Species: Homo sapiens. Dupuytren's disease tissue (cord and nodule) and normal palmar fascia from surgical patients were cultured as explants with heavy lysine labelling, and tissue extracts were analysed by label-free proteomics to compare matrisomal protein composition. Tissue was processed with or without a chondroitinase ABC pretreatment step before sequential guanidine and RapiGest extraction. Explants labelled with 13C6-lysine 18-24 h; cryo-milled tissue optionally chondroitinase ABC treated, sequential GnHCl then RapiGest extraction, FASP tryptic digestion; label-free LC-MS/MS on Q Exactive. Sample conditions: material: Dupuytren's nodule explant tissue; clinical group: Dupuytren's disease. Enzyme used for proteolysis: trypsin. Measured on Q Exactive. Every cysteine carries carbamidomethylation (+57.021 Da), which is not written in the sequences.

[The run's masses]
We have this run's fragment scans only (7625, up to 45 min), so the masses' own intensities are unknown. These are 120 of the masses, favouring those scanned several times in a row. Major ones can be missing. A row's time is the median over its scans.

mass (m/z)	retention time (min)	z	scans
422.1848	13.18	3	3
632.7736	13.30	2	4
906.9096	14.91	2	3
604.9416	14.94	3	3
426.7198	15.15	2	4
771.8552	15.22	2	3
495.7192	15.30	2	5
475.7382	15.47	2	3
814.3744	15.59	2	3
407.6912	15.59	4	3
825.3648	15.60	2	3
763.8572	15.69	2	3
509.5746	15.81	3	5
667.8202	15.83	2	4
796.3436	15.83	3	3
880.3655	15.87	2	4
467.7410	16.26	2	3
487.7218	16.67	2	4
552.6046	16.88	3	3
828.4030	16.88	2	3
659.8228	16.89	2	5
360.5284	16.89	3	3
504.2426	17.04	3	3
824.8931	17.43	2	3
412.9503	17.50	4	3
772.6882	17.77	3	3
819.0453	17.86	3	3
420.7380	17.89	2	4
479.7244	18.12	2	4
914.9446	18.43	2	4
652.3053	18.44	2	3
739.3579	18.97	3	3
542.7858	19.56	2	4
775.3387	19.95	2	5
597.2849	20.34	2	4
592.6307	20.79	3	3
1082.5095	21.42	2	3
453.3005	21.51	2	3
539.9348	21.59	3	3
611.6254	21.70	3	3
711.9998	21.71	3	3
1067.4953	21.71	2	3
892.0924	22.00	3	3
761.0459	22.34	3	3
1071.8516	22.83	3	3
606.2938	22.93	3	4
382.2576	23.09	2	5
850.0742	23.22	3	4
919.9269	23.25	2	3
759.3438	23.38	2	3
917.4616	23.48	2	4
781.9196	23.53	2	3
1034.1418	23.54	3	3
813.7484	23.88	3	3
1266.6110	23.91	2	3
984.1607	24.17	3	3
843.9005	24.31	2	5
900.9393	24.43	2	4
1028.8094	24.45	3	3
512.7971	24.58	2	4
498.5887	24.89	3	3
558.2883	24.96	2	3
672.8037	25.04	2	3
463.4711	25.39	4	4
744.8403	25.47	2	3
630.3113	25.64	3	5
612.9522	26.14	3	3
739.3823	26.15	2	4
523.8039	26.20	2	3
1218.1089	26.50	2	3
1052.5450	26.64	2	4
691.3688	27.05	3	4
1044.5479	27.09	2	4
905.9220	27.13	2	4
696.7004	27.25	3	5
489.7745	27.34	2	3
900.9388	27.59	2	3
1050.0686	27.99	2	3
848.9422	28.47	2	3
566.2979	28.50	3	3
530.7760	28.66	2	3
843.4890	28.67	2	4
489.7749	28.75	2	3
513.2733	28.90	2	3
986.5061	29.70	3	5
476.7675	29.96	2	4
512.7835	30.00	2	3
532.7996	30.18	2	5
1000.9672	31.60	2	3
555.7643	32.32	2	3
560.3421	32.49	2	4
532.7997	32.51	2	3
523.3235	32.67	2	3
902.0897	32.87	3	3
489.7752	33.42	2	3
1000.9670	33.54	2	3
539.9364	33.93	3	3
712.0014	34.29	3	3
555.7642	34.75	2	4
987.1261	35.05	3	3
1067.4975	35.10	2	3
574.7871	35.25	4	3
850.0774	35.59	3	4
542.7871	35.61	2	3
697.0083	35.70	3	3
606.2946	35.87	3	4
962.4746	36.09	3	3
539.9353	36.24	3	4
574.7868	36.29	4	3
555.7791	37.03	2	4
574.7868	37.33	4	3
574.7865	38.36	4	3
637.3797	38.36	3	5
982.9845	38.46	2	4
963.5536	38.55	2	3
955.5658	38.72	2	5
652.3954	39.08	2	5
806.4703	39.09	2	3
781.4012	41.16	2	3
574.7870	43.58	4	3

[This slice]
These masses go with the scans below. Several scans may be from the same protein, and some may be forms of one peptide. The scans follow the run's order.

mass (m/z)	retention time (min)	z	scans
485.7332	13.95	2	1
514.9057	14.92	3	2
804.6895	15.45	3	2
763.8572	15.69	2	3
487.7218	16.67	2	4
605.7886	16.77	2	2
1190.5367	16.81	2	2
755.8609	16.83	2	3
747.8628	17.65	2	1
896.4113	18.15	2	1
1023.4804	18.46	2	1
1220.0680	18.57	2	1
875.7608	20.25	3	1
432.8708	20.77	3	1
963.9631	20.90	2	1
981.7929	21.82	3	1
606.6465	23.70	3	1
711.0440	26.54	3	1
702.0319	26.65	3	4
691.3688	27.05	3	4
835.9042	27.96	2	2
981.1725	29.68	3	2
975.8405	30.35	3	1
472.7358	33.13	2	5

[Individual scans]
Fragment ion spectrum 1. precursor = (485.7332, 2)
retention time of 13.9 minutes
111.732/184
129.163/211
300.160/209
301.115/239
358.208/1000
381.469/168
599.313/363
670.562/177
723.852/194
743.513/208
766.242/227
Candidate peptides:
- GDAGAP(+15.99)GAPGGK (35%)
Labelled peaks: 300.16 [y7++], 301.12 [b4], 358.21 [y4], 599.31 [y7]

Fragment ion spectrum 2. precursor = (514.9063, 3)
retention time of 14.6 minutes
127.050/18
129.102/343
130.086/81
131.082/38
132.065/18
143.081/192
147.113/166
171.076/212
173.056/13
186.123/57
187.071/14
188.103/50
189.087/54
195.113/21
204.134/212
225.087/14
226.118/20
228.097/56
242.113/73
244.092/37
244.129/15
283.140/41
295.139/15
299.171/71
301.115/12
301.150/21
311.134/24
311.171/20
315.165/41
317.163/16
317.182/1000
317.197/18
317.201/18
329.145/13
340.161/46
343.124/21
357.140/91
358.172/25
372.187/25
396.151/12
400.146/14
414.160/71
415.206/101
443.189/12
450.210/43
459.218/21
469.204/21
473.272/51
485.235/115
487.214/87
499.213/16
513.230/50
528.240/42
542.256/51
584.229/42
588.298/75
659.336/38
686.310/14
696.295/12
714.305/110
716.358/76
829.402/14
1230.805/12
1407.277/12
Candidate peptides:
- GDKGEP(+15.99)GGP(+15.99)GADGVP(+15.99)GK (75%)
Labelled peaks: 129.10 [y1-H2O], 130.09 [y1-NH3], 147.11 [y1], 171.08 [b4-NH3++], 173.06 [b2], 186.12 [y2-H2O], 187.07 [internal GE], 204.13 [y2], 228.10 [internal P(+15.99)GG], 242.11 [internal P(+15.99)GA], 244.09 [internal GAD], 244.13 [internal DK], 283.14 [b3-H2O], 299.17 [y3-H2O], 301.12 [internal GADG], 301.15 [b3], 315.17 [internal KGE], 317.18 [y3], 329.15 [b7++], 340.16 [b4-H2O], 357.14 [internal GEP(+15.99)G], 358.17 [b4], 414.16 [internal P(+15.99)GADG], 415.21 [y9++], 459.22 [a5], 469.20 [b5-H2O], 473.27 [y5], 487.21 [b5], 513.23 [internal P(+15.99)GADGV], 588.30 [y6], 659.34 [y7], 686.31 [a8], 696.30 [b8-H2O], 714.31 [b8], 716.36 [y8], 829.40 [y9]

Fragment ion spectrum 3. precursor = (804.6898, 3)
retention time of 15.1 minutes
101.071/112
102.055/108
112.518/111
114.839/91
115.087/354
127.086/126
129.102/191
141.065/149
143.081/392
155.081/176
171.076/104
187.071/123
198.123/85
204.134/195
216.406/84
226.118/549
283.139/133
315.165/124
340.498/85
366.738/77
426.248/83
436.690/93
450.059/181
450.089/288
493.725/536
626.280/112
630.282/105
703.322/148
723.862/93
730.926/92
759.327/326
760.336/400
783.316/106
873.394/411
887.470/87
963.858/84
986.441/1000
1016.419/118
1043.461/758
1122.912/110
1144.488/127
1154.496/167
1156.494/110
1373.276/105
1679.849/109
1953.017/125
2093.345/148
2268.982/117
Candidate peptides:
- GESGNKGEP(+15.99)GSAGPQGP(+15.99)P(+15.99)GPSGEEGK (40%)
Labelled peaks: 101.07 [imm(Q)], 102.06 [imm(E)], 127.09 [internal GP-CO], 129.10 [y1-H2O], 143.08 [internal P(+15.99)G-CO], 155.08 [internal GP], 171.08 [internal P(+15.99)G], 187.07 [b2], 198.12 [internal PQ-CO], 204.13 [y2], 226.12 [internal PQ], 283.14 [internal GPQ], 315.17 [y3-H2O], 436.69 [b9++], 493.73 [y10++], 626.28 [y13-NH3++], 630.28 [b7], 703.32 [y7], 759.33 [b8], 873.39 [y9], 986.44 [y10], 1016.42 [b11], 1043.46 [y11], 1144.49 [b13], 1154.50 [y12-NH3]

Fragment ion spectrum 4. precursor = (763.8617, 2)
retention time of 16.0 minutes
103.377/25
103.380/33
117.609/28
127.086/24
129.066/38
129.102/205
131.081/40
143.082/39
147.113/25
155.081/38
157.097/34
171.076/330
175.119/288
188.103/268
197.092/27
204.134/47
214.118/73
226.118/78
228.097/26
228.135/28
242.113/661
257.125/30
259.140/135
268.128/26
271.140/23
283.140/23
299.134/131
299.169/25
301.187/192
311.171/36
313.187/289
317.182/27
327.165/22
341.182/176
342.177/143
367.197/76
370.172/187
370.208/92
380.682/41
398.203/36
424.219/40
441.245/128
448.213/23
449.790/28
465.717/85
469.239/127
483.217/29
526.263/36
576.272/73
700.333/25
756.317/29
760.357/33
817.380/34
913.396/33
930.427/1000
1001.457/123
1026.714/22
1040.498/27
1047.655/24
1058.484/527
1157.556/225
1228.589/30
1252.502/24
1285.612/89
Candidate peptides:
- GAP(+15.99)GAVGAP(+15.99)GP(+15.99)AGATGDR (75%)
Labelled peaks: 129.07 [b2], 129.10 [internal VG-CO], 143.08 [internal P(+15.99)G-CO], 157.10 [internal VG], 171.08 [internal P(+15.99)G], 175.12 [y1], 214.12 [a3], 228.14 [internal GAV], 242.11 [b3], 271.14 [a4], 299.13 [b4], 299.17 [internal AVGA], 341.18 [internal P(+15.99)GAV], 342.18 [a5], 370.17 [b5], 398.20 [internal P(+15.99)GAVG], 441.25 [a6], 448.21 [y4], 465.72 [y10++], 469.24 [b6], 483.22 [internal P(+15.99)GP(+15.99)AGA], 526.26 [b7], 576.27 [y6], 760.36 [y8], 817.38 [y9], 913.40 [y10-NH3], 930.43 [y10], 1001.46 [y11], 1058.48 [y12], 1157.56 [y13], 1228.59 [y14], 1285.61 [y15]

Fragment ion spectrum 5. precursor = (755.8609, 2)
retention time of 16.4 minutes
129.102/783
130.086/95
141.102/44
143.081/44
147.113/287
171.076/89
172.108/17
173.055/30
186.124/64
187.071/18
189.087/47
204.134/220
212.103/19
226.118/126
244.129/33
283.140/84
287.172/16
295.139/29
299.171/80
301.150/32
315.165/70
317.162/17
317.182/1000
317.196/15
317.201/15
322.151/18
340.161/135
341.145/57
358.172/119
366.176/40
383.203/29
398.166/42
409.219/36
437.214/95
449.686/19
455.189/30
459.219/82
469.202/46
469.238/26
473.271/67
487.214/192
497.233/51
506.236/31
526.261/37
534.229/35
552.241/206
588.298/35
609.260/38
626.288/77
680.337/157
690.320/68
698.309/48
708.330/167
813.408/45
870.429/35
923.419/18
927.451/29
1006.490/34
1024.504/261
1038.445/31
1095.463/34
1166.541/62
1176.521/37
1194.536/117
Candidate peptides:
- GDKGEPGGPGADGVP(+15.99)GK (90%)
Labelled peaks: 129.10 [y1-H2O], 130.09 [y1-NH3], 143.08 [internal P(+15.99)G-CO], 147.11 [y1], 171.08 [internal P(+15.99)G], 173.06 [b2], 186.12 [y2-H2O], 187.07 [internal GE], 204.13 [y2], 212.10 [internal PGG], 226.12 [internal PGA], 244.13 [internal DK], 283.14 [b3-H2O], 299.17 [y3-H2O], 301.15 [b3], 315.17 [internal KGE], 317.18 [y3], 340.16 [b4-H2O], 341.15 [b4-NH3], 358.17 [b4], 366.18 [internal PGGPG], 398.17 [internal PGADG], 437.21 [internal PGGPGA], 459.22 [a5], 469.20 [b5-H2O], 473.27 [y5], 487.21 [b5], 497.23 [internal PGADGV], 588.30 [y6], 698.31 [b8], 813.41 [y9], 870.43 [y10], 923.42 [b11], 927.45 [y11], 1006.49 [y12-H2O], 1024.50 [y12], 1038.45 [b12], 1095.46 [b13], 1166.54 [a14], 1176.52 [b14-H2O], 1194.54 [b14]

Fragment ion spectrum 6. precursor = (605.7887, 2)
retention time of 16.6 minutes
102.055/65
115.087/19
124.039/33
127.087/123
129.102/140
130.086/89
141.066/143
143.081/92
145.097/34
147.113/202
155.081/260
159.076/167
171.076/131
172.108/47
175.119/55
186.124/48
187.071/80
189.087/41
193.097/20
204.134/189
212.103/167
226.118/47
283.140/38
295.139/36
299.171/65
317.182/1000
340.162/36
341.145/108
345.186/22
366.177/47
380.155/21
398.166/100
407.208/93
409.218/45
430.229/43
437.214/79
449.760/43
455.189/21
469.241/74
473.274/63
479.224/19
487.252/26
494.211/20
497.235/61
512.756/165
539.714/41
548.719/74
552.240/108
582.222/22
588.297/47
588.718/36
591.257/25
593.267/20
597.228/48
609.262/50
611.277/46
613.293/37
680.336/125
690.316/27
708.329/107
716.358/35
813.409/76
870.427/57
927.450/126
Relative to scan 5, this peptide measures about 300.14 Da lighter. Recurring here: that scan's y1, y2, y3, y5, y6, y9, y10 and y11. Shifted by that mass: that scan's b5 to 187.07 (b2 here), b8 to 398.17 (b5 here).
Candidate peptides:
- GEPGGPGADGVP(+15.99)GK (90%)
Labelled peaks: 102.06 [imm(E)], 127.09 [internal PG-CO], 129.10 [y1-H2O], 130.09 [y1-NH3], 143.08 [internal P(+15.99)G-CO], 147.11 [y1], 155.08 [internal PG], 159.08 [a2], 171.08 [internal P(+15.99)G], 186.12 [y2-H2O], 187.07 [b2], 204.13 [y2], 212.10 [internal PGG], 226.12 [internal PGA], 283.14 [internal GPGA], 299.17 [y3-H2O], 317.18 [y3], 341.15 [b4], 366.18 [internal PGGPG], 380.16 [b5-H2O], 398.17 [b5], 407.21 [y9++], 437.21 [internal PGGPGA], 473.27 [y5], 497.24 [internal PGADGV], 512.76 [y12++], 552.24 [b7], 588.30 [y6], 716.36 [y8], 813.41 [y9], 870.43 [y10], 927.45 [y11]

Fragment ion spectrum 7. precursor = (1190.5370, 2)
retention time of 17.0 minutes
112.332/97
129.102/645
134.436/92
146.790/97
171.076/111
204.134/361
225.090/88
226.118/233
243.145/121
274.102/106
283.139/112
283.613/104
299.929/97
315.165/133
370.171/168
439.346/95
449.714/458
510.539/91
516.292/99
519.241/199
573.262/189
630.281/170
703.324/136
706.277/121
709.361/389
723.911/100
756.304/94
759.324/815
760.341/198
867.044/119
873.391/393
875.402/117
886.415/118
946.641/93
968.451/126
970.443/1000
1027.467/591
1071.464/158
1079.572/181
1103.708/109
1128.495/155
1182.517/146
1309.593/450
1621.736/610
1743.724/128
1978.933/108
Candidate peptides:
- GESGNKGEPGSAGPQGPP(+15.99)GPSGEEGK (75%)
Labelled peaks: 129.10 [y1-H2O], 171.08 [internal P(+15.99)G], 204.13 [y2], 226.12 [internal PQ], 243.15 [internal NK], 274.10 [b3], 283.14 [internal GPQ], 315.17 [y3-H2O], 370.17 [internal PGSAG], 519.24 [y5], 573.26 [b6], 630.28 [b7], 703.32 [y7], 759.32 [b8], 760.34 [y8], 873.39 [y9], 968.45 [y21++], 970.44 [y10], 1027.47 [y11], 1071.46 [b12], 1128.50 [b13], 1309.59 [y14], 1621.74 [y18]

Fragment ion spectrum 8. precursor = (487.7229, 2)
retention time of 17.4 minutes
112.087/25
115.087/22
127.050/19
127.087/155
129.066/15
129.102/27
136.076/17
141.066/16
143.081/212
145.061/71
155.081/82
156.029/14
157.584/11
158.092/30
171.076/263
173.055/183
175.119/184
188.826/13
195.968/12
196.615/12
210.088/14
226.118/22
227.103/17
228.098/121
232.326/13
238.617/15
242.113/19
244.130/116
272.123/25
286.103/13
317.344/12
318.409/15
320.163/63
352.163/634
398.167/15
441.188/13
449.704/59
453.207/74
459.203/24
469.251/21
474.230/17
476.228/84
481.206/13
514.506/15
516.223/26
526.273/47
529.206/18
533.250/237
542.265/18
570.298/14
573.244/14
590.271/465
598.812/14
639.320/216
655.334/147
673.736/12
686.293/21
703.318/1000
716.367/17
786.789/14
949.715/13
Candidate peptides:
- DGVP(+15.99)GGP(+15.99)GMR (85%)
Labelled peaks: 112.09 [imm(R-NH3)], 143.08 [internal P(+15.99)G-CO], 145.06 [a2], 158.09 [y1-NH3], 171.08 [internal P(+15.99)G], 173.06 [b2], 175.12 [y1], 228.10 [internal P(+15.99)GG], 244.13 [a3], 272.12 [b3], 352.16 [y7++], 398.17 [internal P(+15.99)GGP(+15.99)G], 459.20 [y4-NH3], 476.23 [y4], 481.21 [b6-H2O], 516.22 [y5-NH3], 529.21 [internal P(+15.99)GGP(+15.99)GM], 533.25 [y5], 573.24 [y6-NH3], 590.27 [y6], 686.29 [y7-NH3], 703.32 [y7]

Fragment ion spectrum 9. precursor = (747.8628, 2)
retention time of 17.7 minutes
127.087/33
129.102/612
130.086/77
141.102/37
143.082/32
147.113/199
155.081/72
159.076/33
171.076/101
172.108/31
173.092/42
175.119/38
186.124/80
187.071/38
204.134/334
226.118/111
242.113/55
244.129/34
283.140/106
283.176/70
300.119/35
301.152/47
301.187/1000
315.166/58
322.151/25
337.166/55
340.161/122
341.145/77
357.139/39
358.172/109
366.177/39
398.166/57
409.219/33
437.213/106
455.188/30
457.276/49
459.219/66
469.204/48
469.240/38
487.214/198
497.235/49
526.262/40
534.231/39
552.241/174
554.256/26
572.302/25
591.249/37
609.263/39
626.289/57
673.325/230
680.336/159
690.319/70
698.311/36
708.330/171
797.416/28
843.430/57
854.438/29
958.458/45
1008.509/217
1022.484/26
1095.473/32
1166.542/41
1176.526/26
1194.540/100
Against scan 5, this peptide measures about 16.00 Da lighter. Recurring here: that scan's b3, b4, b5, b8, b13, b14, y1 and y2. Shifted by that mass: that scan's y3 to 301.19, y5 to 457.28, y6 to 572.30, y9 to 797.42, y10 to 854.44.
Candidate peptides:
- GDKGEPGGPGADGVPGK (99%)
Labelled peaks: 127.09 [internal PG-CO], 129.10 [y1-H2O], 130.09 [y1-NH3], 147.11 [y1], 155.08 [internal PG], 159.08 [internal GE-CO], 186.12 [y2-H2O], 187.07 [internal GE], 204.13 [y2], 226.12 [internal PGA], 244.13 [internal DK], 283.14 [b3-H2O], 283.18 [y3-H2O], 301.15 [b3], 301.19 [y3], 315.17 [internal KGE], 340.16 [b4-H2O], 341.15 [b4-NH3], 358.17 [b4], 366.18 [internal PGGPG], 398.17 [internal PGADG], 437.21 [internal PGGPGA], 457.28 [y5], 459.22 [a5], 469.20 [b5-H2O], 487.21 [b5], 497.24 [internal PGADGV], 572.30 [y6], 698.31 [b8], 797.42 [y9], 854.44 [y10], 1008.51 [y12], 1095.47 [b13], 1166.54 [a14], 1176.53 [b14-H2O], 1194.54 [b14]

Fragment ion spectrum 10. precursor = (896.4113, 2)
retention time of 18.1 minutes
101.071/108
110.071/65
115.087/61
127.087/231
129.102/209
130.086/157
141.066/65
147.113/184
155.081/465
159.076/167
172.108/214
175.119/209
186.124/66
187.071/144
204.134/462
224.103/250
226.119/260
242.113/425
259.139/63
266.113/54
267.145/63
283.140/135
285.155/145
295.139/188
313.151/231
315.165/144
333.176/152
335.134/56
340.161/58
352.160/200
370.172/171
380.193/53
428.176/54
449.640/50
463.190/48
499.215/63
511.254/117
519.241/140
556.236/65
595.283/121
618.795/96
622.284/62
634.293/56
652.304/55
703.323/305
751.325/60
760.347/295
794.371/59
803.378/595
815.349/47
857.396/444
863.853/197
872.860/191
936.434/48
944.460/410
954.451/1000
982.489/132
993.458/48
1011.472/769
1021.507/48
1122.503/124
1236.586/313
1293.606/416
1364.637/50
Candidate peptides:
- GEPGSAGPQGPPGPSGEEGK (99%)
Labelled peaks: 101.07 [imm(Q)], 127.09 [internal PG-CO], 129.10 [y1-H2O], 130.09 [y1-NH3], 147.11 [y1], 155.08 [internal PG], 159.08 [a2], 186.12 [y2-H2O], 187.07 [b2], 204.13 [y2], 224.10 [internal PGS-H2O], 226.12 [internal PQ], 242.11 [internal PGS], 266.11 [b3-H2O], 283.14 [internal GPQ], 313.15 [internal PGSA], 315.17 [y3-H2O], 333.18 [y3], 340.16 [internal GPQG], 370.17 [internal PGSAG], 380.19 [internal PQGP], 428.18 [b5], 499.22 [b6], 519.24 [y5], 556.24 [b7], 618.80 [y13++], 703.32 [y7], 760.35 [y8], 794.37 [y18-H2O++], 803.38 [y18++], 857.40 [y9], 936.43 [y10-H2O], 954.45 [y10], 993.46 [y11-H2O], 1011.47 [y11], 1122.50 [y12-NH3], 1236.59 [y13], 1293.61 [y14], 1364.64 [y15]

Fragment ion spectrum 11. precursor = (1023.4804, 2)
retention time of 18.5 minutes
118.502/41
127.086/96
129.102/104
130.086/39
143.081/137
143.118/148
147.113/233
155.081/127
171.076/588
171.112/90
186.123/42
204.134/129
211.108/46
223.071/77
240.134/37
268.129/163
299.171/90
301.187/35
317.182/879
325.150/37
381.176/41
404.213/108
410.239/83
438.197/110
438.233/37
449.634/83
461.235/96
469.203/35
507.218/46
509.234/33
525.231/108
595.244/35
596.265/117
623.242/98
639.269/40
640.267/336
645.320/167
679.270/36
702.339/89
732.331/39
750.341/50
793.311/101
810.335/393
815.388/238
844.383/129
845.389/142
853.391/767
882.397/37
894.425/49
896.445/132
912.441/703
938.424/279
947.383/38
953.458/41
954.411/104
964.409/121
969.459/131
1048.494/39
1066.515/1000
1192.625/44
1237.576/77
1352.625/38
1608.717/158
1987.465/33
Candidate peptides:
- GLP(+15.99)GPP(+15.99)GSNGNPGPP(+15.99)GPSGSP(+15.99)GK (75%)
Labelled peaks: 127.09 [internal GP-CO], 129.10 [y1-H2O], 130.09 [y1-NH3], 143.08 [internal P(+15.99)G-CO], 143.12 [a2], 147.11 [y1], 155.08 [internal GP], 171.08 [internal P(+15.99)G], 171.11 [b2], 186.12 [y2-H2O], 204.13 [y2], 211.11 [internal PP(+15.99)], 268.13 [internal P(+15.99)GP], 299.17 [y3-H2O], 317.18 [y3], 325.15 [internal GPP(+15.99)G], 381.18 [internal P(+15.99)GPP(+15.99)], 404.21 [y4], 410.24 [a5], 438.20 [internal P(+15.99)GPP(+15.99)G], 438.23 [b5], 461.24 [y5], 469.20 [internal PP(+15.99)GSN], 509.23 [internal PP(+15.99)GPSG], 525.23 [internal P(+15.99)GPP(+15.99)GS], 645.32 [y7], 702.34 [y8], 815.39 [y9], 844.38 [y19-H2O++], 853.39 [y19++], 894.43 [y10-H2O], 912.44 [y10], 938.42 [y21++], 969.46 [y11], 1066.52 [y12], 1237.58 [y14], 1608.72 [y18]

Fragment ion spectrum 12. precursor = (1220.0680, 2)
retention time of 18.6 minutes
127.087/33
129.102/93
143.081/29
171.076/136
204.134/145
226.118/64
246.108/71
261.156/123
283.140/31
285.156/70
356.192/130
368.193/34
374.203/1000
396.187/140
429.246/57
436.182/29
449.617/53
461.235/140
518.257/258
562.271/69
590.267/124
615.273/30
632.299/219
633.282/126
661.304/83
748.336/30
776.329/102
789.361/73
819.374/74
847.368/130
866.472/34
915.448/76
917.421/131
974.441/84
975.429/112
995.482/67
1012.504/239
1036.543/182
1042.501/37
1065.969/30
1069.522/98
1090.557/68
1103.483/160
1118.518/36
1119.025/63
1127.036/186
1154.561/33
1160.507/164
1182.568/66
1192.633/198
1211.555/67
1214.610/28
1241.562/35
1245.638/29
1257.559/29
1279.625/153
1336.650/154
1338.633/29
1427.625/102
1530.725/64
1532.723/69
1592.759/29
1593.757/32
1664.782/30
Candidate peptides:
- GEP(+15.99)GPQGHAGAQGPP(+15.99)GPP(+15.99)GINGSP(+15.99)GGK (70%)
Labelled peaks: 129.10 [y1-H2O], 143.08 [internal P(+15.99)G-CO], 171.08 [internal P(+15.99)G], 204.13 [y2], 226.12 [internal PQ], 261.16 [y3], 283.14 [internal GPQ], 285.16 [internal GIN], 356.19 [y4-H2O], 374.20 [y4], 396.19 [internal P(+15.99)GPQ], 436.18 [b5-H2O], 461.24 [y5], 518.26 [y6], 590.27 [internal P(+15.99)GPQGH], 615.27 [y7-NH3], 632.30 [y7], 748.34 [a8], 776.33 [b8], 819.37 [b18++], 847.37 [b9], 915.45 [y10], 975.43 [b11], 995.48 [y11-NH3], 1012.50 [y11], 1069.52 [y12], 1103.48 [b12], 1127.04 [y25++], 1160.51 [b13], 1182.57 [y13], 1211.56 [parent-NH3++], 1257.56 [b14], 1279.63 [y14], 1336.65 [y15], 1427.63 [b16], 1592.76 [y18], 1593.76 [y18 isotope]

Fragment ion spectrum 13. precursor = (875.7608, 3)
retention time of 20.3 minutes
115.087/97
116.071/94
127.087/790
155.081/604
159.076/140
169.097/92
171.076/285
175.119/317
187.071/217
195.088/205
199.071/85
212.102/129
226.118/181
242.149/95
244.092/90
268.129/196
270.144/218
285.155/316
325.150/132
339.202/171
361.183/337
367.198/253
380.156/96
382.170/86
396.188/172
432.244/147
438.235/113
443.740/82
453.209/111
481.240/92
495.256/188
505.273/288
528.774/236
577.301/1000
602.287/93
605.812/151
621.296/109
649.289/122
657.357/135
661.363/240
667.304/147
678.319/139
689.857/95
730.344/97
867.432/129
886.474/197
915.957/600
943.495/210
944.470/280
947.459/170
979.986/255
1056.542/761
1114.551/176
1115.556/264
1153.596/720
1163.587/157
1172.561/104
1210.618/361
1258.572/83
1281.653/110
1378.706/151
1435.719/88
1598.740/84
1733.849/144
Candidate peptides: unassigned

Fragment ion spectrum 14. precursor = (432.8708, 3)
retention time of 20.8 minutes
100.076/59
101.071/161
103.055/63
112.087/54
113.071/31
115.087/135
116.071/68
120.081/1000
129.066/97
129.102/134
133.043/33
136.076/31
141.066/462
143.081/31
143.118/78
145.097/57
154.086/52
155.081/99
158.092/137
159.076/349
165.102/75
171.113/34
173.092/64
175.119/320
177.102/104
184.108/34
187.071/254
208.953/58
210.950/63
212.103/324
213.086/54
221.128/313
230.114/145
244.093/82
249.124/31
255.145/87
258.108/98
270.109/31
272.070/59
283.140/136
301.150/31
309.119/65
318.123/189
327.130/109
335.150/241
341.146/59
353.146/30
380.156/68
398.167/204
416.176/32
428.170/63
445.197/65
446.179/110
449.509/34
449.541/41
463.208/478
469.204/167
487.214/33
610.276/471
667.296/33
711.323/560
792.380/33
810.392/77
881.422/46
Candidate peptides:
- ADAGTAVTFQCR (99%)
Labelled peaks: 101.07 [imm(Q)], 112.09 [imm(R-NH3)], 120.08 [imm(F)], 129.07 [internal AG], 133.04 [imm(C(cam))], 143.12 [internal AV-CO], 145.10 [internal TA-CO], 155.08 [internal TA-H2O], 158.09 [y1-NH3], 159.08 [a2], 171.11 [internal AV], 173.09 [internal TA], 175.12 [y1], 187.07 [b2], 221.13 [internal TF-CO], 230.11 [a3], 244.09 [internal DAG], 249.12 [internal TF], 258.11 [b3], 301.15 [internal AGTA], 318.12 [y2-NH3], 335.15 [y2], 398.17 [b5-H2O], 416.18 [b5], 445.20 [y3-H2O], 446.18 [y3-NH3], 463.21 [y3], 469.20 [b6-H2O], 487.21 [b6], 610.28 [y4], 711.32 [y5], 792.38 [y6-H2O], 810.39 [y6], 881.42 [y7]

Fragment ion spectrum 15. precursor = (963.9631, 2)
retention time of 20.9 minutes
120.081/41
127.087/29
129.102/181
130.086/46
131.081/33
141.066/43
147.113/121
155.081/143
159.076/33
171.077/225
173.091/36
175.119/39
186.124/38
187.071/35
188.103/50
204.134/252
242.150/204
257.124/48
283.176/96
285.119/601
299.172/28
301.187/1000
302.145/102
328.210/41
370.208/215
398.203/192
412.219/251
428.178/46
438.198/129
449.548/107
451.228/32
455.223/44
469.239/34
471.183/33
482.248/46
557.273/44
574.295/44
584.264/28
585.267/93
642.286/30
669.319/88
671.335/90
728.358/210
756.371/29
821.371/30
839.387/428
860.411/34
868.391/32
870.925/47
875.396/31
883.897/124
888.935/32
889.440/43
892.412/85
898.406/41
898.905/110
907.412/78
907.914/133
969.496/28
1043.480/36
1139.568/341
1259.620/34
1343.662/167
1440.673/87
Candidate peptides:
- GEP(+15.99)GNIGFP(+15.99)GP(+15.99)KGPTGDPGK (70%)
Labelled peaks: 120.08 [imm(F)], 129.10 [y1-H2O], 130.09 [y1-NH3], 147.11 [y1], 159.08 [a2], 186.12 [y2-H2O], 187.07 [b2], 204.13 [y2], 283.18 [y3-H2O], 285.12 [internal P(+15.99)GN], 299.17 [internal GP(+15.99)K], 301.19 [y3], 398.20 [y4-H2O], 412.22 [internal P(+15.99)GP(+15.99)K], 455.22 [y5-H2O], 469.24 [internal P(+15.99)GP(+15.99)KG], 471.18 [b5], 584.26 [b6], 671.34 [y7], 728.36 [y8], 870.93 [y18++], 969.50 [y10], 1139.57 [y12], 1343.66 [y14]

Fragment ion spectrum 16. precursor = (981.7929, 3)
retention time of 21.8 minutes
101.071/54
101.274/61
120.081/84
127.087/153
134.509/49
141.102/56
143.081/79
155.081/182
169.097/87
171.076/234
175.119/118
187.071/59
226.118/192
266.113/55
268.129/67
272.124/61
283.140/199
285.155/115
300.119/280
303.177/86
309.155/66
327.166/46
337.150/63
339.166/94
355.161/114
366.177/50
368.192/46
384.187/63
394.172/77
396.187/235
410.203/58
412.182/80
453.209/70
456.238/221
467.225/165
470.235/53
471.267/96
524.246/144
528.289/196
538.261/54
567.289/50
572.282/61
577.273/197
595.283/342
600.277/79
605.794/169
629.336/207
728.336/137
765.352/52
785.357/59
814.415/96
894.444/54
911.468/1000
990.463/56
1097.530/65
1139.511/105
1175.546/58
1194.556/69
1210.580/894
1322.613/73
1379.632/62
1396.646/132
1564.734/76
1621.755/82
Candidate peptides:
- GPP(+15.99)GAAGAP(+15.99)GPQGFQGPAGEP(+15.99)GEPGQTGPAGAR (70%)
Labelled peaks: 101.07 [imm(Q)], 120.08 [imm(F)], 127.09 [a2], 141.10 [internal PA-CO], 143.08 [internal AA], 155.08 [b2], 169.10 [internal PA], 171.08 [internal P(+15.99)G], 175.12 [y1], 187.07 [internal GE], 226.12 [internal PQ], 268.13 [b3], 283.14 [internal GPQ], 300.12 [internal GEP(+15.99)], 303.18 [y3], 327.17 [internal TGPA], 339.17 [internal PP(+15.99)GA], 355.16 [internal PAGE], 368.19 [a5], 384.19 [internal PGQT], 396.19 [b5], 410.20 [internal PP(+15.99)GAA], 412.18 [internal EPGQ], 453.21 [internal P(+15.99)GPQG], 456.24 [y10++], 467.23 [b6], 471.27 [y5], 524.25 [b7], 528.29 [y6], 538.26 [internal PGQTGP], 567.29 [a8], 577.27 [b8-H2O], 595.28 [b8], 600.28 [internal P(+15.99)GPQGF], 605.79 [y13++], 629.34 [y7], 765.35 [b10], 814.42 [y9], 894.44 [y10-NH3], 911.47 [y10], 990.46 [b12], 1097.53 [y12], 1194.56 [b14], 1210.58 [y13], 1322.61 [b15], 1379.63 [b16], 1396.65 [y15], 1564.73 [y17], 1621.76 [y18]

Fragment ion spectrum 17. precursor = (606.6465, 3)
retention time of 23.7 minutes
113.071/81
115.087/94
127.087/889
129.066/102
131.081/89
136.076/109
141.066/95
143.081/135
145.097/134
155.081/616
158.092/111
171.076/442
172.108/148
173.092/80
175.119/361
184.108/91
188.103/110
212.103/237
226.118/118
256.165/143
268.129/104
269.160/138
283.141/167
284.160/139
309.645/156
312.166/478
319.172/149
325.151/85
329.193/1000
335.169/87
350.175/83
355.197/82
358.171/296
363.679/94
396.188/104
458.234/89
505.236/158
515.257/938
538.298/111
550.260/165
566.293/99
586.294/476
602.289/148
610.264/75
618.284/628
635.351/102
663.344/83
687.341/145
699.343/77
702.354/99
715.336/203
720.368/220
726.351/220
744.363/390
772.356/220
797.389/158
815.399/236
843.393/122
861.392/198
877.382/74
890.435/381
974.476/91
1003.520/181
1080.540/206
Candidate peptides:
- GPP(+15.99)GPQGLP(+15.99)GLAGTAGEPGR (70%)
Labelled peaks: 127.09 [a2], 129.07 [internal AG], 143.08 [internal P(+15.99)G-CO], 145.10 [internal TA-CO], 155.08 [b2], 158.09 [y1-NH3], 171.08 [internal P(+15.99)G], 173.09 [internal TA], 175.12 [y1], 226.12 [internal PQ], 268.13 [b3], 283.14 [internal GPQ], 284.16 [internal GLP(+15.99)], 312.17 [y3-NH3], 325.15 [b4], 329.19 [y3], 335.17 [y7-H2O++], 355.20 [internal P(+15.99)GLA], 363.68 [y8-H2O++], 396.19 [internal P(+15.99)GPQ], 458.23 [y4], 515.26 [y5], 550.26 [b6], 566.29 [internal P(+15.99)GPQGL], 586.29 [y6], 687.34 [y7], 702.35 [b8-H2O], 720.37 [b8], 726.35 [y8-H2O], 744.36 [y8], 797.39 [y9-H2O], 815.40 [y9], 890.44 [b10], 1003.52 [b11], 1080.54 [y12-H2O]

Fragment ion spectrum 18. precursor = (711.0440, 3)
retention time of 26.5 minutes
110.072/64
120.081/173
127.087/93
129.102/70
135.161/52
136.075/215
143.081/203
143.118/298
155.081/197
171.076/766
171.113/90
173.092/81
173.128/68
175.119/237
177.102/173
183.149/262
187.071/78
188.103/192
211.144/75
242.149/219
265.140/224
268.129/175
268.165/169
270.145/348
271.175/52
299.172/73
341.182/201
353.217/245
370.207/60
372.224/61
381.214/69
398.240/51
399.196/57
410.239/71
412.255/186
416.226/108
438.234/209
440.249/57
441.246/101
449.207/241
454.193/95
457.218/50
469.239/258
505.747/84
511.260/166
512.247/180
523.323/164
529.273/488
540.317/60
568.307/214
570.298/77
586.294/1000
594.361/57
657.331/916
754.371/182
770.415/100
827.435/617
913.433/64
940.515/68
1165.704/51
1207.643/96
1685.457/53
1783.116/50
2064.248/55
Candidate peptides:
- GLP(+15.99)GVAGAVGEP(+15.99)GPLGIAGP(+15.99)P(+15.99)GAR (75%)
Labelled peaks: 127.09 [internal GP-CO], 143.08 [internal P(+15.99)G-CO], 143.12 [a2], 155.08 [internal GP], 171.08 [internal P(+15.99)G], 171.11 [b2], 175.12 [y1], 183.15 [internal PL-CO], 187.07 [internal GE], 211.14 [internal PL], 242.15 [internal GIA], 265.14 [y5++], 268.13 [internal P(+15.99)GP], 268.17 [internal GPL], 270.15 [internal P(+15.99)GV], 299.17 [internal VAGA], 341.18 [b4], 381.21 [internal P(+15.99)GPL], 399.20 [y4-NH3], 412.26 [a5], 416.23 [y4], 438.23 [internal P(+15.99)GPLG], 440.25 [b5], 469.24 [internal P(+15.99)GVAGA], 512.25 [y5-NH3], 529.27 [y5], 540.32 [a7], 568.31 [b7], 586.29 [y6], 657.33 [y7], 770.42 [y8], 827.44 [y9], 940.52 [y10], 1207.64 [y13]

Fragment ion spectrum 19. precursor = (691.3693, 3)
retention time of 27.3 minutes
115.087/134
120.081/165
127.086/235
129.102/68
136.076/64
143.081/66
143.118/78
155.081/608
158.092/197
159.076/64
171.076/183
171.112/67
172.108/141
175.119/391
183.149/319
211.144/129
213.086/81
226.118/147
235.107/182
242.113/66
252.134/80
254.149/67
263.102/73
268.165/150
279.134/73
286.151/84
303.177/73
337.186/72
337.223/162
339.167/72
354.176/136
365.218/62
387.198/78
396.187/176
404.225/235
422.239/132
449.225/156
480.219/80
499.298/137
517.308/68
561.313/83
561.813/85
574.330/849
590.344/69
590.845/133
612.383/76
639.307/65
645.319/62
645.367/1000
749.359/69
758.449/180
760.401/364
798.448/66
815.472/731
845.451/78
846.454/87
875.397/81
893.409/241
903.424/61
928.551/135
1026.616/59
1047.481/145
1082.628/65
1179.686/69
Candidate peptides:
- GSPGAQGPP(+15.99)GAPGPLGIAGITGAR (60%)
Labelled peaks: 127.09 [internal PG-CO], 143.08 [internal P(+15.99)G-CO], 143.12 [internal LG-CO], 155.08 [internal PG], 158.09 [y1-NH3], 159.08 [internal TG], 171.08 [internal P(+15.99)G], 171.11 [internal LG], 175.12 [y1], 183.15 [internal PL-CO], 211.14 [internal PL], 226.12 [internal PGA], 242.11 [b3], 252.13 [internal PGP], 268.17 [internal GPL], 286.15 [y3-NH3], 303.18 [y3], 339.17 [internal PP(+15.99)GA], 354.18 [internal PGAQ], 365.22 [internal PGPL], 387.20 [y4-NH3], 396.19 [internal QGPP(+15.99)], 404.23 [y4], 422.24 [internal PGPLG], 480.22 [b6-H2O], 499.30 [y5-H2O], 517.31 [y5], 574.33 [y6], 590.34 [y13++], 645.37 [y7], 758.45 [y8], 798.45 [y9-NH3], 815.47 [y9], 875.40 [b11-H2O], 893.41 [b11], 928.55 [y10], 1047.48 [b13], 1082.63 [y12], 1179.69 [y13]

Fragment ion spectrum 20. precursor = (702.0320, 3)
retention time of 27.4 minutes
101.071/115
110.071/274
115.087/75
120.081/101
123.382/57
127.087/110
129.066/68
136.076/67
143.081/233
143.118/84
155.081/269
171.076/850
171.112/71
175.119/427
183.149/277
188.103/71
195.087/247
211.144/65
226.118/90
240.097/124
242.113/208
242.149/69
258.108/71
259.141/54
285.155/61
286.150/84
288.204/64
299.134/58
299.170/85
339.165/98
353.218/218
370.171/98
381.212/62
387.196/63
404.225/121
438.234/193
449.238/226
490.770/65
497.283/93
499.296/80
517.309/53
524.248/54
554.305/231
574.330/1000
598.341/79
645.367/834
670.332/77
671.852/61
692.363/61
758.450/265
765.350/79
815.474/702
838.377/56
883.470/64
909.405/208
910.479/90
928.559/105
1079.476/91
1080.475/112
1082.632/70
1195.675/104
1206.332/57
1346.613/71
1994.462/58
Candidate peptides:
- GSPGAQGP(+15.99)P(+15.99)GAP(+15.99)GPLGIAGITGAR (40%)
- GSP(+15.99)GAQGPP(+15.99)GAP(+15.99)GPLGIAGITGAR (25%)
Labelled peaks (best match): 101.07 [imm(Q)], 127.09 [internal PG-CO], 129.07 [internal GA], 143.08 [internal GP(+15.99)-CO], 143.12 [internal LG-CO], 155.08 [internal PG], 171.08 [internal GP(+15.99)], 171.11 [internal LG], 175.12 [y1], 183.15 [internal PL-CO], 211.14 [internal PL], 226.12 [internal PGA], 242.11 [b3], 242.15 [internal GIA], 286.15 [y3-NH3], 299.13 [b4], 299.17 [internal GIAG], 339.17 [internal AP(+15.99)GP], 370.17 [b5], 381.21 [internal P(+15.99)GPL], 387.20 [y4-NH3], 404.23 [y4], 438.23 [internal P(+15.99)GPLG], 499.30 [y5-H2O], 517.31 [y5], 524.25 [internal PGAQGP(+15.99)], 574.33 [y6], 598.34 [y13++], 645.37 [y7], 758.45 [y8], 815.47 [y9], 838.38 [b10], 909.41 [b11], 928.56 [y10], 1079.48 [b13], 1080.48 [b13 isotope], 1082.63 [y12], 1195.68 [y13]

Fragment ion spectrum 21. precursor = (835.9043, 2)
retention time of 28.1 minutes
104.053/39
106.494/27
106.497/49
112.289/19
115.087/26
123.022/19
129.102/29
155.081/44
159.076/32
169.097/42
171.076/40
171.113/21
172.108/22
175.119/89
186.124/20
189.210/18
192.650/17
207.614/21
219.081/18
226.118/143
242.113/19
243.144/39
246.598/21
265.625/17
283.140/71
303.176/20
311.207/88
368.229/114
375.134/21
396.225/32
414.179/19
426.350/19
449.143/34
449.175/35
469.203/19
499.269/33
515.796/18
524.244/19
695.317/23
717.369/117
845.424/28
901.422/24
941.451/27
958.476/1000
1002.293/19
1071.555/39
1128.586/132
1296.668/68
Candidate peptides:
- GEMGPAGIP(+15.99)GAP(+15.99)GLMGAR (35%)
Labelled peaks: 104.05 [imm(M)], 155.08 [internal GP], 159.08 [a2], 169.10 [internal PA], 171.08 [internal P(+15.99)G], 171.11 [internal GI], 175.12 [y1], 226.12 [internal GPA], 242.11 [internal P(+15.99)GA], 283.14 [internal GPAG], 303.18 [y3], 375.13 [b4], 695.32 [b8-H2O], 717.37 [y7], 845.42 [y9], 941.45 [y10-NH3], 958.48 [y10], 1071.56 [y11], 1128.59 [y12], 1296.67 [y14]

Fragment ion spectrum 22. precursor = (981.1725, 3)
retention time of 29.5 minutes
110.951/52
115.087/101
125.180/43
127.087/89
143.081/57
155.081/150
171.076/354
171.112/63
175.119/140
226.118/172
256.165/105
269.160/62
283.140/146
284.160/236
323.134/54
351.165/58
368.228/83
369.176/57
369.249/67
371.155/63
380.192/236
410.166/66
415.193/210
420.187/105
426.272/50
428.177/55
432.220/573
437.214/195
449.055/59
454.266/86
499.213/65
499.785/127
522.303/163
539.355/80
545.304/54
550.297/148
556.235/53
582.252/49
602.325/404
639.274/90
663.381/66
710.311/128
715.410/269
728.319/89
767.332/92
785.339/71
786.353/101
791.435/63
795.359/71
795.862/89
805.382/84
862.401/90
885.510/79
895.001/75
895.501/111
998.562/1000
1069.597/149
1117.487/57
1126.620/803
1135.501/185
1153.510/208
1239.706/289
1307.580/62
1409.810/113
Candidate peptides:
- GPSGEAGTAGPP(+15.99)GTPGPQGLLGAP(+15.99)GILGLP(+15.99)GSR (70%)
Labelled peaks: 127.09 [a2], 143.08 [internal P(+15.99)G-CO], 155.08 [b2], 171.08 [internal P(+15.99)G], 171.11 [internal GL], 175.12 [y1], 226.12 [internal PQ], 283.14 [internal GPQ], 284.16 [internal P(+15.99)GI], 369.18 [internal PP(+15.99)GT], 371.16 [internal PSGE], 380.19 [internal PGPQ], 410.17 [b5-H2O], 415.19 [y4-NH3], 428.18 [b5], 432.22 [y4], 437.21 [internal PGPQG], 454.27 [internal P(+15.99)GILG], 499.21 [b6], 499.79 [y10++], 545.30 [y5], 550.30 [internal PGPQGL], 556.24 [b7], 602.33 [y6], 639.27 [b8-H2O], 710.31 [b9-H2O], 715.41 [y7], 728.32 [b9], 767.33 [b10-H2O], 785.34 [b10], 885.51 [y9], 895.00 [y19++], 895.50 [y19++ isotope], 998.56 [y10], 1069.60 [y11], 1126.62 [y12], 1135.50 [b14-H2O], 1153.51 [b14], 1239.71 [y13], 1307.58 [b16], 1409.81 [y15]

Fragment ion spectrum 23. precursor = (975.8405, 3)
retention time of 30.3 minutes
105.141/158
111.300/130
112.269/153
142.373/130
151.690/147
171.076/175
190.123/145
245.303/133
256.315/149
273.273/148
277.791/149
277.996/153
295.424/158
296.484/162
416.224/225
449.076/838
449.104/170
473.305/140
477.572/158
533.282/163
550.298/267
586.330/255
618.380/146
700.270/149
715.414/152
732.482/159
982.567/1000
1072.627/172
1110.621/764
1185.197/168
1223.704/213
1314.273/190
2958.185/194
Candidate peptides:
- GPSGEAGTAGPP(+15.99)GTPGPQGLLGAP(+15.99)GILGLPGSR (15%)
- GPSGEAGTAGPPGTP(+15.99)GPQGLLGAP(+15.99)GILGLPGSR (15%)
- GP(+15.99)SGEAGTAGPPGTPGPQGLLGAP(+15.99)GILGLPGSR (5%)
Labelled peaks (best match): 416.22 [y4], 550.30 [internal PGPQGL], 586.33 [y6], 982.57 [y10], 1110.62 [y12], 1223.70 [y13]

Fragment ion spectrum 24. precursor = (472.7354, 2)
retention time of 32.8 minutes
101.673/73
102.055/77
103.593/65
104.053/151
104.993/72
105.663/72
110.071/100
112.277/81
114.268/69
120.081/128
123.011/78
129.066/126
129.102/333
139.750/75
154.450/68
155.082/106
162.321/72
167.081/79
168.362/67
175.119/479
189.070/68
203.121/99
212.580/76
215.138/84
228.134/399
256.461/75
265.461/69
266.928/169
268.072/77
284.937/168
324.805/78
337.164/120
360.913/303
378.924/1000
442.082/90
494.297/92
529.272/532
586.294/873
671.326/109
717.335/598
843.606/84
Candidate peptides:
- AGVMGPP(+15.99)GSR (70%)
Labelled peaks: 104.05 [imm(M)], 129.07 [b2], 155.08 [internal GP], 175.12 [y1], 189.07 [internal MG], 228.13 [b3], 529.27 [y5], 586.29 [y6], 717.34 [y7]

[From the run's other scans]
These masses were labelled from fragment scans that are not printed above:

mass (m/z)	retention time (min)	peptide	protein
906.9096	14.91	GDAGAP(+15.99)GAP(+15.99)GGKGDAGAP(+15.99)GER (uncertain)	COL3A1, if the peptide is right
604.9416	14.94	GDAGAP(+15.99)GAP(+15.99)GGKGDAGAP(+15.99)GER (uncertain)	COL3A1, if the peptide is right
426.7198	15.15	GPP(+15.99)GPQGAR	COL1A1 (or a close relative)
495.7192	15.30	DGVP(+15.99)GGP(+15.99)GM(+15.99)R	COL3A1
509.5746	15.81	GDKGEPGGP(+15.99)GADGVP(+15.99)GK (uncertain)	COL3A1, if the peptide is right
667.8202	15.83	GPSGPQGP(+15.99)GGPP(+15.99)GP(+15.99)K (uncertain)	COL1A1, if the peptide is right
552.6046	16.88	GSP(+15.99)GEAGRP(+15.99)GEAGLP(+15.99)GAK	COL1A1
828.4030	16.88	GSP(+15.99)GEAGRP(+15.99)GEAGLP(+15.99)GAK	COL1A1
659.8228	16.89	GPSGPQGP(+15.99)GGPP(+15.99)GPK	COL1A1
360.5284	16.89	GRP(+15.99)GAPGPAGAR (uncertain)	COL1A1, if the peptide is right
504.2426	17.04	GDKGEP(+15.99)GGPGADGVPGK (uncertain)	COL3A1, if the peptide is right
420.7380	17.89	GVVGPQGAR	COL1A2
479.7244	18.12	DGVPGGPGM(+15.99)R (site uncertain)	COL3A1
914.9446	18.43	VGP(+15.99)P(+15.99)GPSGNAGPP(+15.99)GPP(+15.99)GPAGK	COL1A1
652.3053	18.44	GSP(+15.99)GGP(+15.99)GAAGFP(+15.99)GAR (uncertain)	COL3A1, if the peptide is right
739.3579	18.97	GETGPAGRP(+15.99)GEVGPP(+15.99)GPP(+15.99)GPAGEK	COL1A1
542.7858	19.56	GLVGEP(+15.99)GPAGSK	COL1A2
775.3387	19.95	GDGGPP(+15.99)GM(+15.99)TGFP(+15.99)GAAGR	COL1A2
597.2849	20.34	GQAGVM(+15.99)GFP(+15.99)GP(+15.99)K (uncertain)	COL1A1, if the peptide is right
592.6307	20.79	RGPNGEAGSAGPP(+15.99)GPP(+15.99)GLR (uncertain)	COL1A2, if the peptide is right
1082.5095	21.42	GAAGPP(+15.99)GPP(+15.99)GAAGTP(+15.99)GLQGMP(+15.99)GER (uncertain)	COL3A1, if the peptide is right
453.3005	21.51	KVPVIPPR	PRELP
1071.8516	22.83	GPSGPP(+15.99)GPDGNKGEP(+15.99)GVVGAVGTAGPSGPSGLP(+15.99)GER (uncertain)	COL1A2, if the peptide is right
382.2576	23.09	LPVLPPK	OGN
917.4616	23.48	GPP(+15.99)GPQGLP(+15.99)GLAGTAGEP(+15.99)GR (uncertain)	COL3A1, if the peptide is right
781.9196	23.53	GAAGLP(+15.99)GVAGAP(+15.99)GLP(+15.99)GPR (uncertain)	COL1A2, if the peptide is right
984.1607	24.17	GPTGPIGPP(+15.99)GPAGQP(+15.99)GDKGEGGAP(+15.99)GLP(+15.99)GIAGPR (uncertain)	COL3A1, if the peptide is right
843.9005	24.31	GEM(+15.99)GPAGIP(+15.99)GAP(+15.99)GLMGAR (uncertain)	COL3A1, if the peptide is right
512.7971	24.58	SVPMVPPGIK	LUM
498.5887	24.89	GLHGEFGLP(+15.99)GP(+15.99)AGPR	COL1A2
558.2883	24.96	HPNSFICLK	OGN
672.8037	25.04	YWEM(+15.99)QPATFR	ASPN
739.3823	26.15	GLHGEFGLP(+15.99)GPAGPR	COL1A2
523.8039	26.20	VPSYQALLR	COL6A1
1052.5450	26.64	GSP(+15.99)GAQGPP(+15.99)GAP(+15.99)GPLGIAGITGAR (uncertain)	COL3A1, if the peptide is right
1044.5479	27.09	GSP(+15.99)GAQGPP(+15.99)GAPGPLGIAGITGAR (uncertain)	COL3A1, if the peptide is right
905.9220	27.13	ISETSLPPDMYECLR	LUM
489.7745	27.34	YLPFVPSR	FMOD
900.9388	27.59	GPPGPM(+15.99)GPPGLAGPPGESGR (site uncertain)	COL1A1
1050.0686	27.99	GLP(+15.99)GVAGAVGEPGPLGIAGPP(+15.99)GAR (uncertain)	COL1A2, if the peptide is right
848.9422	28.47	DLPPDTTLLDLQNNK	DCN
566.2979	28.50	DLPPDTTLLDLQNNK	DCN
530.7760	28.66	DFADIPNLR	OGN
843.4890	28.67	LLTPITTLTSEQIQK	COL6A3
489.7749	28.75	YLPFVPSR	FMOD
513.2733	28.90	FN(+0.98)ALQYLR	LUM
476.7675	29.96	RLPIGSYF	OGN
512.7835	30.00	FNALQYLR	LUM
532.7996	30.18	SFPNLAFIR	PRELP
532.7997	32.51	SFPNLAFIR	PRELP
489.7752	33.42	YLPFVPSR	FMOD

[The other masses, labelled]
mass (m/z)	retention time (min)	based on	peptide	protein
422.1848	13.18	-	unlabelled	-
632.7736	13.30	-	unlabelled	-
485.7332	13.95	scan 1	GDAGAP(+15.99)GAPGGK (only a guess)	COL3A1, if the peptide is right
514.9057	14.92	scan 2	GDKGEP(+15.99)GGP(+15.99)GADGVP(+15.99)GK (uncertain)	COL3A1, if the peptide is right
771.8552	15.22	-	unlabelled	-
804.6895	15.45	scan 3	GESGNKGEP(+15.99)GSAGPQGP(+15.99)P(+15.99)GPSGEEGK (only a guess)	COL1A2, if the peptide is right
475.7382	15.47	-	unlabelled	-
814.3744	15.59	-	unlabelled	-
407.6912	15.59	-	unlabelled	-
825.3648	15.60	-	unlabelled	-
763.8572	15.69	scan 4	GAP(+15.99)GAVGAP(+15.99)GP(+15.99)AGATGDR (uncertain)	COL1A2, if the peptide is right
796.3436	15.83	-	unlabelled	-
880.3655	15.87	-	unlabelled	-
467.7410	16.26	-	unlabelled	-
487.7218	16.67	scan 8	DGVP(+15.99)GGP(+15.99)GMR	COL3A1
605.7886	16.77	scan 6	GEPGGPGADGVP(+15.99)GK	COL3A1
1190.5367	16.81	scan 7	GESGNKGEPGSAGPQGPP(+15.99)GPSGEEGK (uncertain)	COL1A2, if the peptide is right
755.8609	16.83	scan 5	GDKGEPGGPGADGVP(+15.99)GK	COL3A1
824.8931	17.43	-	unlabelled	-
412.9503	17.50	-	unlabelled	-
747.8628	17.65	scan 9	GDKGEPGGPGADGVPGK	COL3A1
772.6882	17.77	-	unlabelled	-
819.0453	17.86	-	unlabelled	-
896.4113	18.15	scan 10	GEPGSAGPQGPPGPSGEEGK	COL1A2
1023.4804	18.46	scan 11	GLP(+15.99)GPP(+15.99)GSNGNPGPP(+15.99)GPSGSP(+15.99)GK (uncertain)	COL3A1, if the peptide is right
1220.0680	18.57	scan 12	GEP(+15.99)GPQGHAGAQGPP(+15.99)GPP(+15.99)GINGSP(+15.99)GGK (uncertain)	COL3A1, if the peptide is right
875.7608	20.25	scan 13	unlabelled	-
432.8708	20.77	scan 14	ADAGTAVTFQCR	CILP2
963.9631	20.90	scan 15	GEP(+15.99)GNIGFP(+15.99)GP(+15.99)KGPTGDPGK (uncertain)	COL1A2, if the peptide is right
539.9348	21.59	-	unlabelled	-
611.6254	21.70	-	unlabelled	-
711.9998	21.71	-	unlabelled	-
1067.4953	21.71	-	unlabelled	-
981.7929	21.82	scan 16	GPP(+15.99)GAAGAP(+15.99)GPQGFQGPAGEP(+15.99)GEPGQTGPAGAR (uncertain)	COL1A2, if the peptide is right
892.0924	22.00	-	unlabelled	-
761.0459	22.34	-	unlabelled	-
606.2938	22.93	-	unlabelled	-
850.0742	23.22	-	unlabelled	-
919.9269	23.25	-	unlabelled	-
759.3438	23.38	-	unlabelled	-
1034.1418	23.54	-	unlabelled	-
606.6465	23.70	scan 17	GPP(+15.99)GPQGLP(+15.99)GLAGTAGEPGR (uncertain)	COL3A1, if the peptide is right
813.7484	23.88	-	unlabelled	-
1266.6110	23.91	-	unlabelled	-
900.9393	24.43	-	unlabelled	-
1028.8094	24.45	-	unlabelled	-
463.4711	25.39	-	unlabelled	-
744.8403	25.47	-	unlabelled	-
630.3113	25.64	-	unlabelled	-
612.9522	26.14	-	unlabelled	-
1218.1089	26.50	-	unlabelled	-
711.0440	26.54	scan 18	GLP(+15.99)GVAGAVGEP(+15.99)GPLGIAGP(+15.99)P(+15.99)GAR (uncertain)	COL1A2, if the peptide is right
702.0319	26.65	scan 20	GSPGAQGP(+15.99)P(+15.99)GAP(+15.99)GPLGIAGITGAR (only a guess)	COL3A1, if the peptide is right
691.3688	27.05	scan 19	GSPGAQGPP(+15.99)GAPGPLGIAGITGAR (uncertain)	COL3A1, if the peptide is right
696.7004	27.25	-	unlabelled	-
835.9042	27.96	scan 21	GEMGPAGIP(+15.99)GAP(+15.99)GLMGAR (only a guess)	COL3A1, if the peptide is right
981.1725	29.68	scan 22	GPSGEAGTAGPP(+15.99)GTPGPQGLLGAP(+15.99)GILGLP(+15.99)GSR (uncertain)	COL1A2, if the peptide is right
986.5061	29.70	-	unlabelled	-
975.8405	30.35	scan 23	GPSGEAGTAGPP(+15.99)GTPGPQGLLGAP(+15.99)GILGLPGSR (only a guess)	COL1A2, if the peptide is right
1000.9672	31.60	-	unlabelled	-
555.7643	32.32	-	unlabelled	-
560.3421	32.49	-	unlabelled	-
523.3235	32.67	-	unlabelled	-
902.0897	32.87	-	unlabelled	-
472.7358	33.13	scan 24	AGVMGPP(+15.99)GSR (uncertain)	COL1A2, if the peptide is right
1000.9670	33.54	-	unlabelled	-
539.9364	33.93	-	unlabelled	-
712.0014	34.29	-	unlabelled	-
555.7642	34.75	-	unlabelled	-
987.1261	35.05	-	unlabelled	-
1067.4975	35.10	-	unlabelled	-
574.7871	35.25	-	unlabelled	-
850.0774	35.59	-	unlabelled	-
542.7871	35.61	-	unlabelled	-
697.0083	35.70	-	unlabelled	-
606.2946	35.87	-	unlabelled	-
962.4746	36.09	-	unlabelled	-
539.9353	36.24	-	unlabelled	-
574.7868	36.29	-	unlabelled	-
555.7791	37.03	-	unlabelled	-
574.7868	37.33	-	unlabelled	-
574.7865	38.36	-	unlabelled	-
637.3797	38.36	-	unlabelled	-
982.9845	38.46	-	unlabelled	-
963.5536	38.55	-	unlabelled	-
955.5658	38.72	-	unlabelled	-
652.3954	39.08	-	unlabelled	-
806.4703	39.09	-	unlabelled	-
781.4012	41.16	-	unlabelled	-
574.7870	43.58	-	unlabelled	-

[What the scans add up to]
- Scans 5, 6, 8 and 9: 3 peptides of Collagen alpha-1(III) chain (COL3A1, P02461). These scans cover residues 527-536 and 741-757 of its 1466 residues. Scans 1, 2, 11, 12, 17, 19, 20 and 21 may belong here too.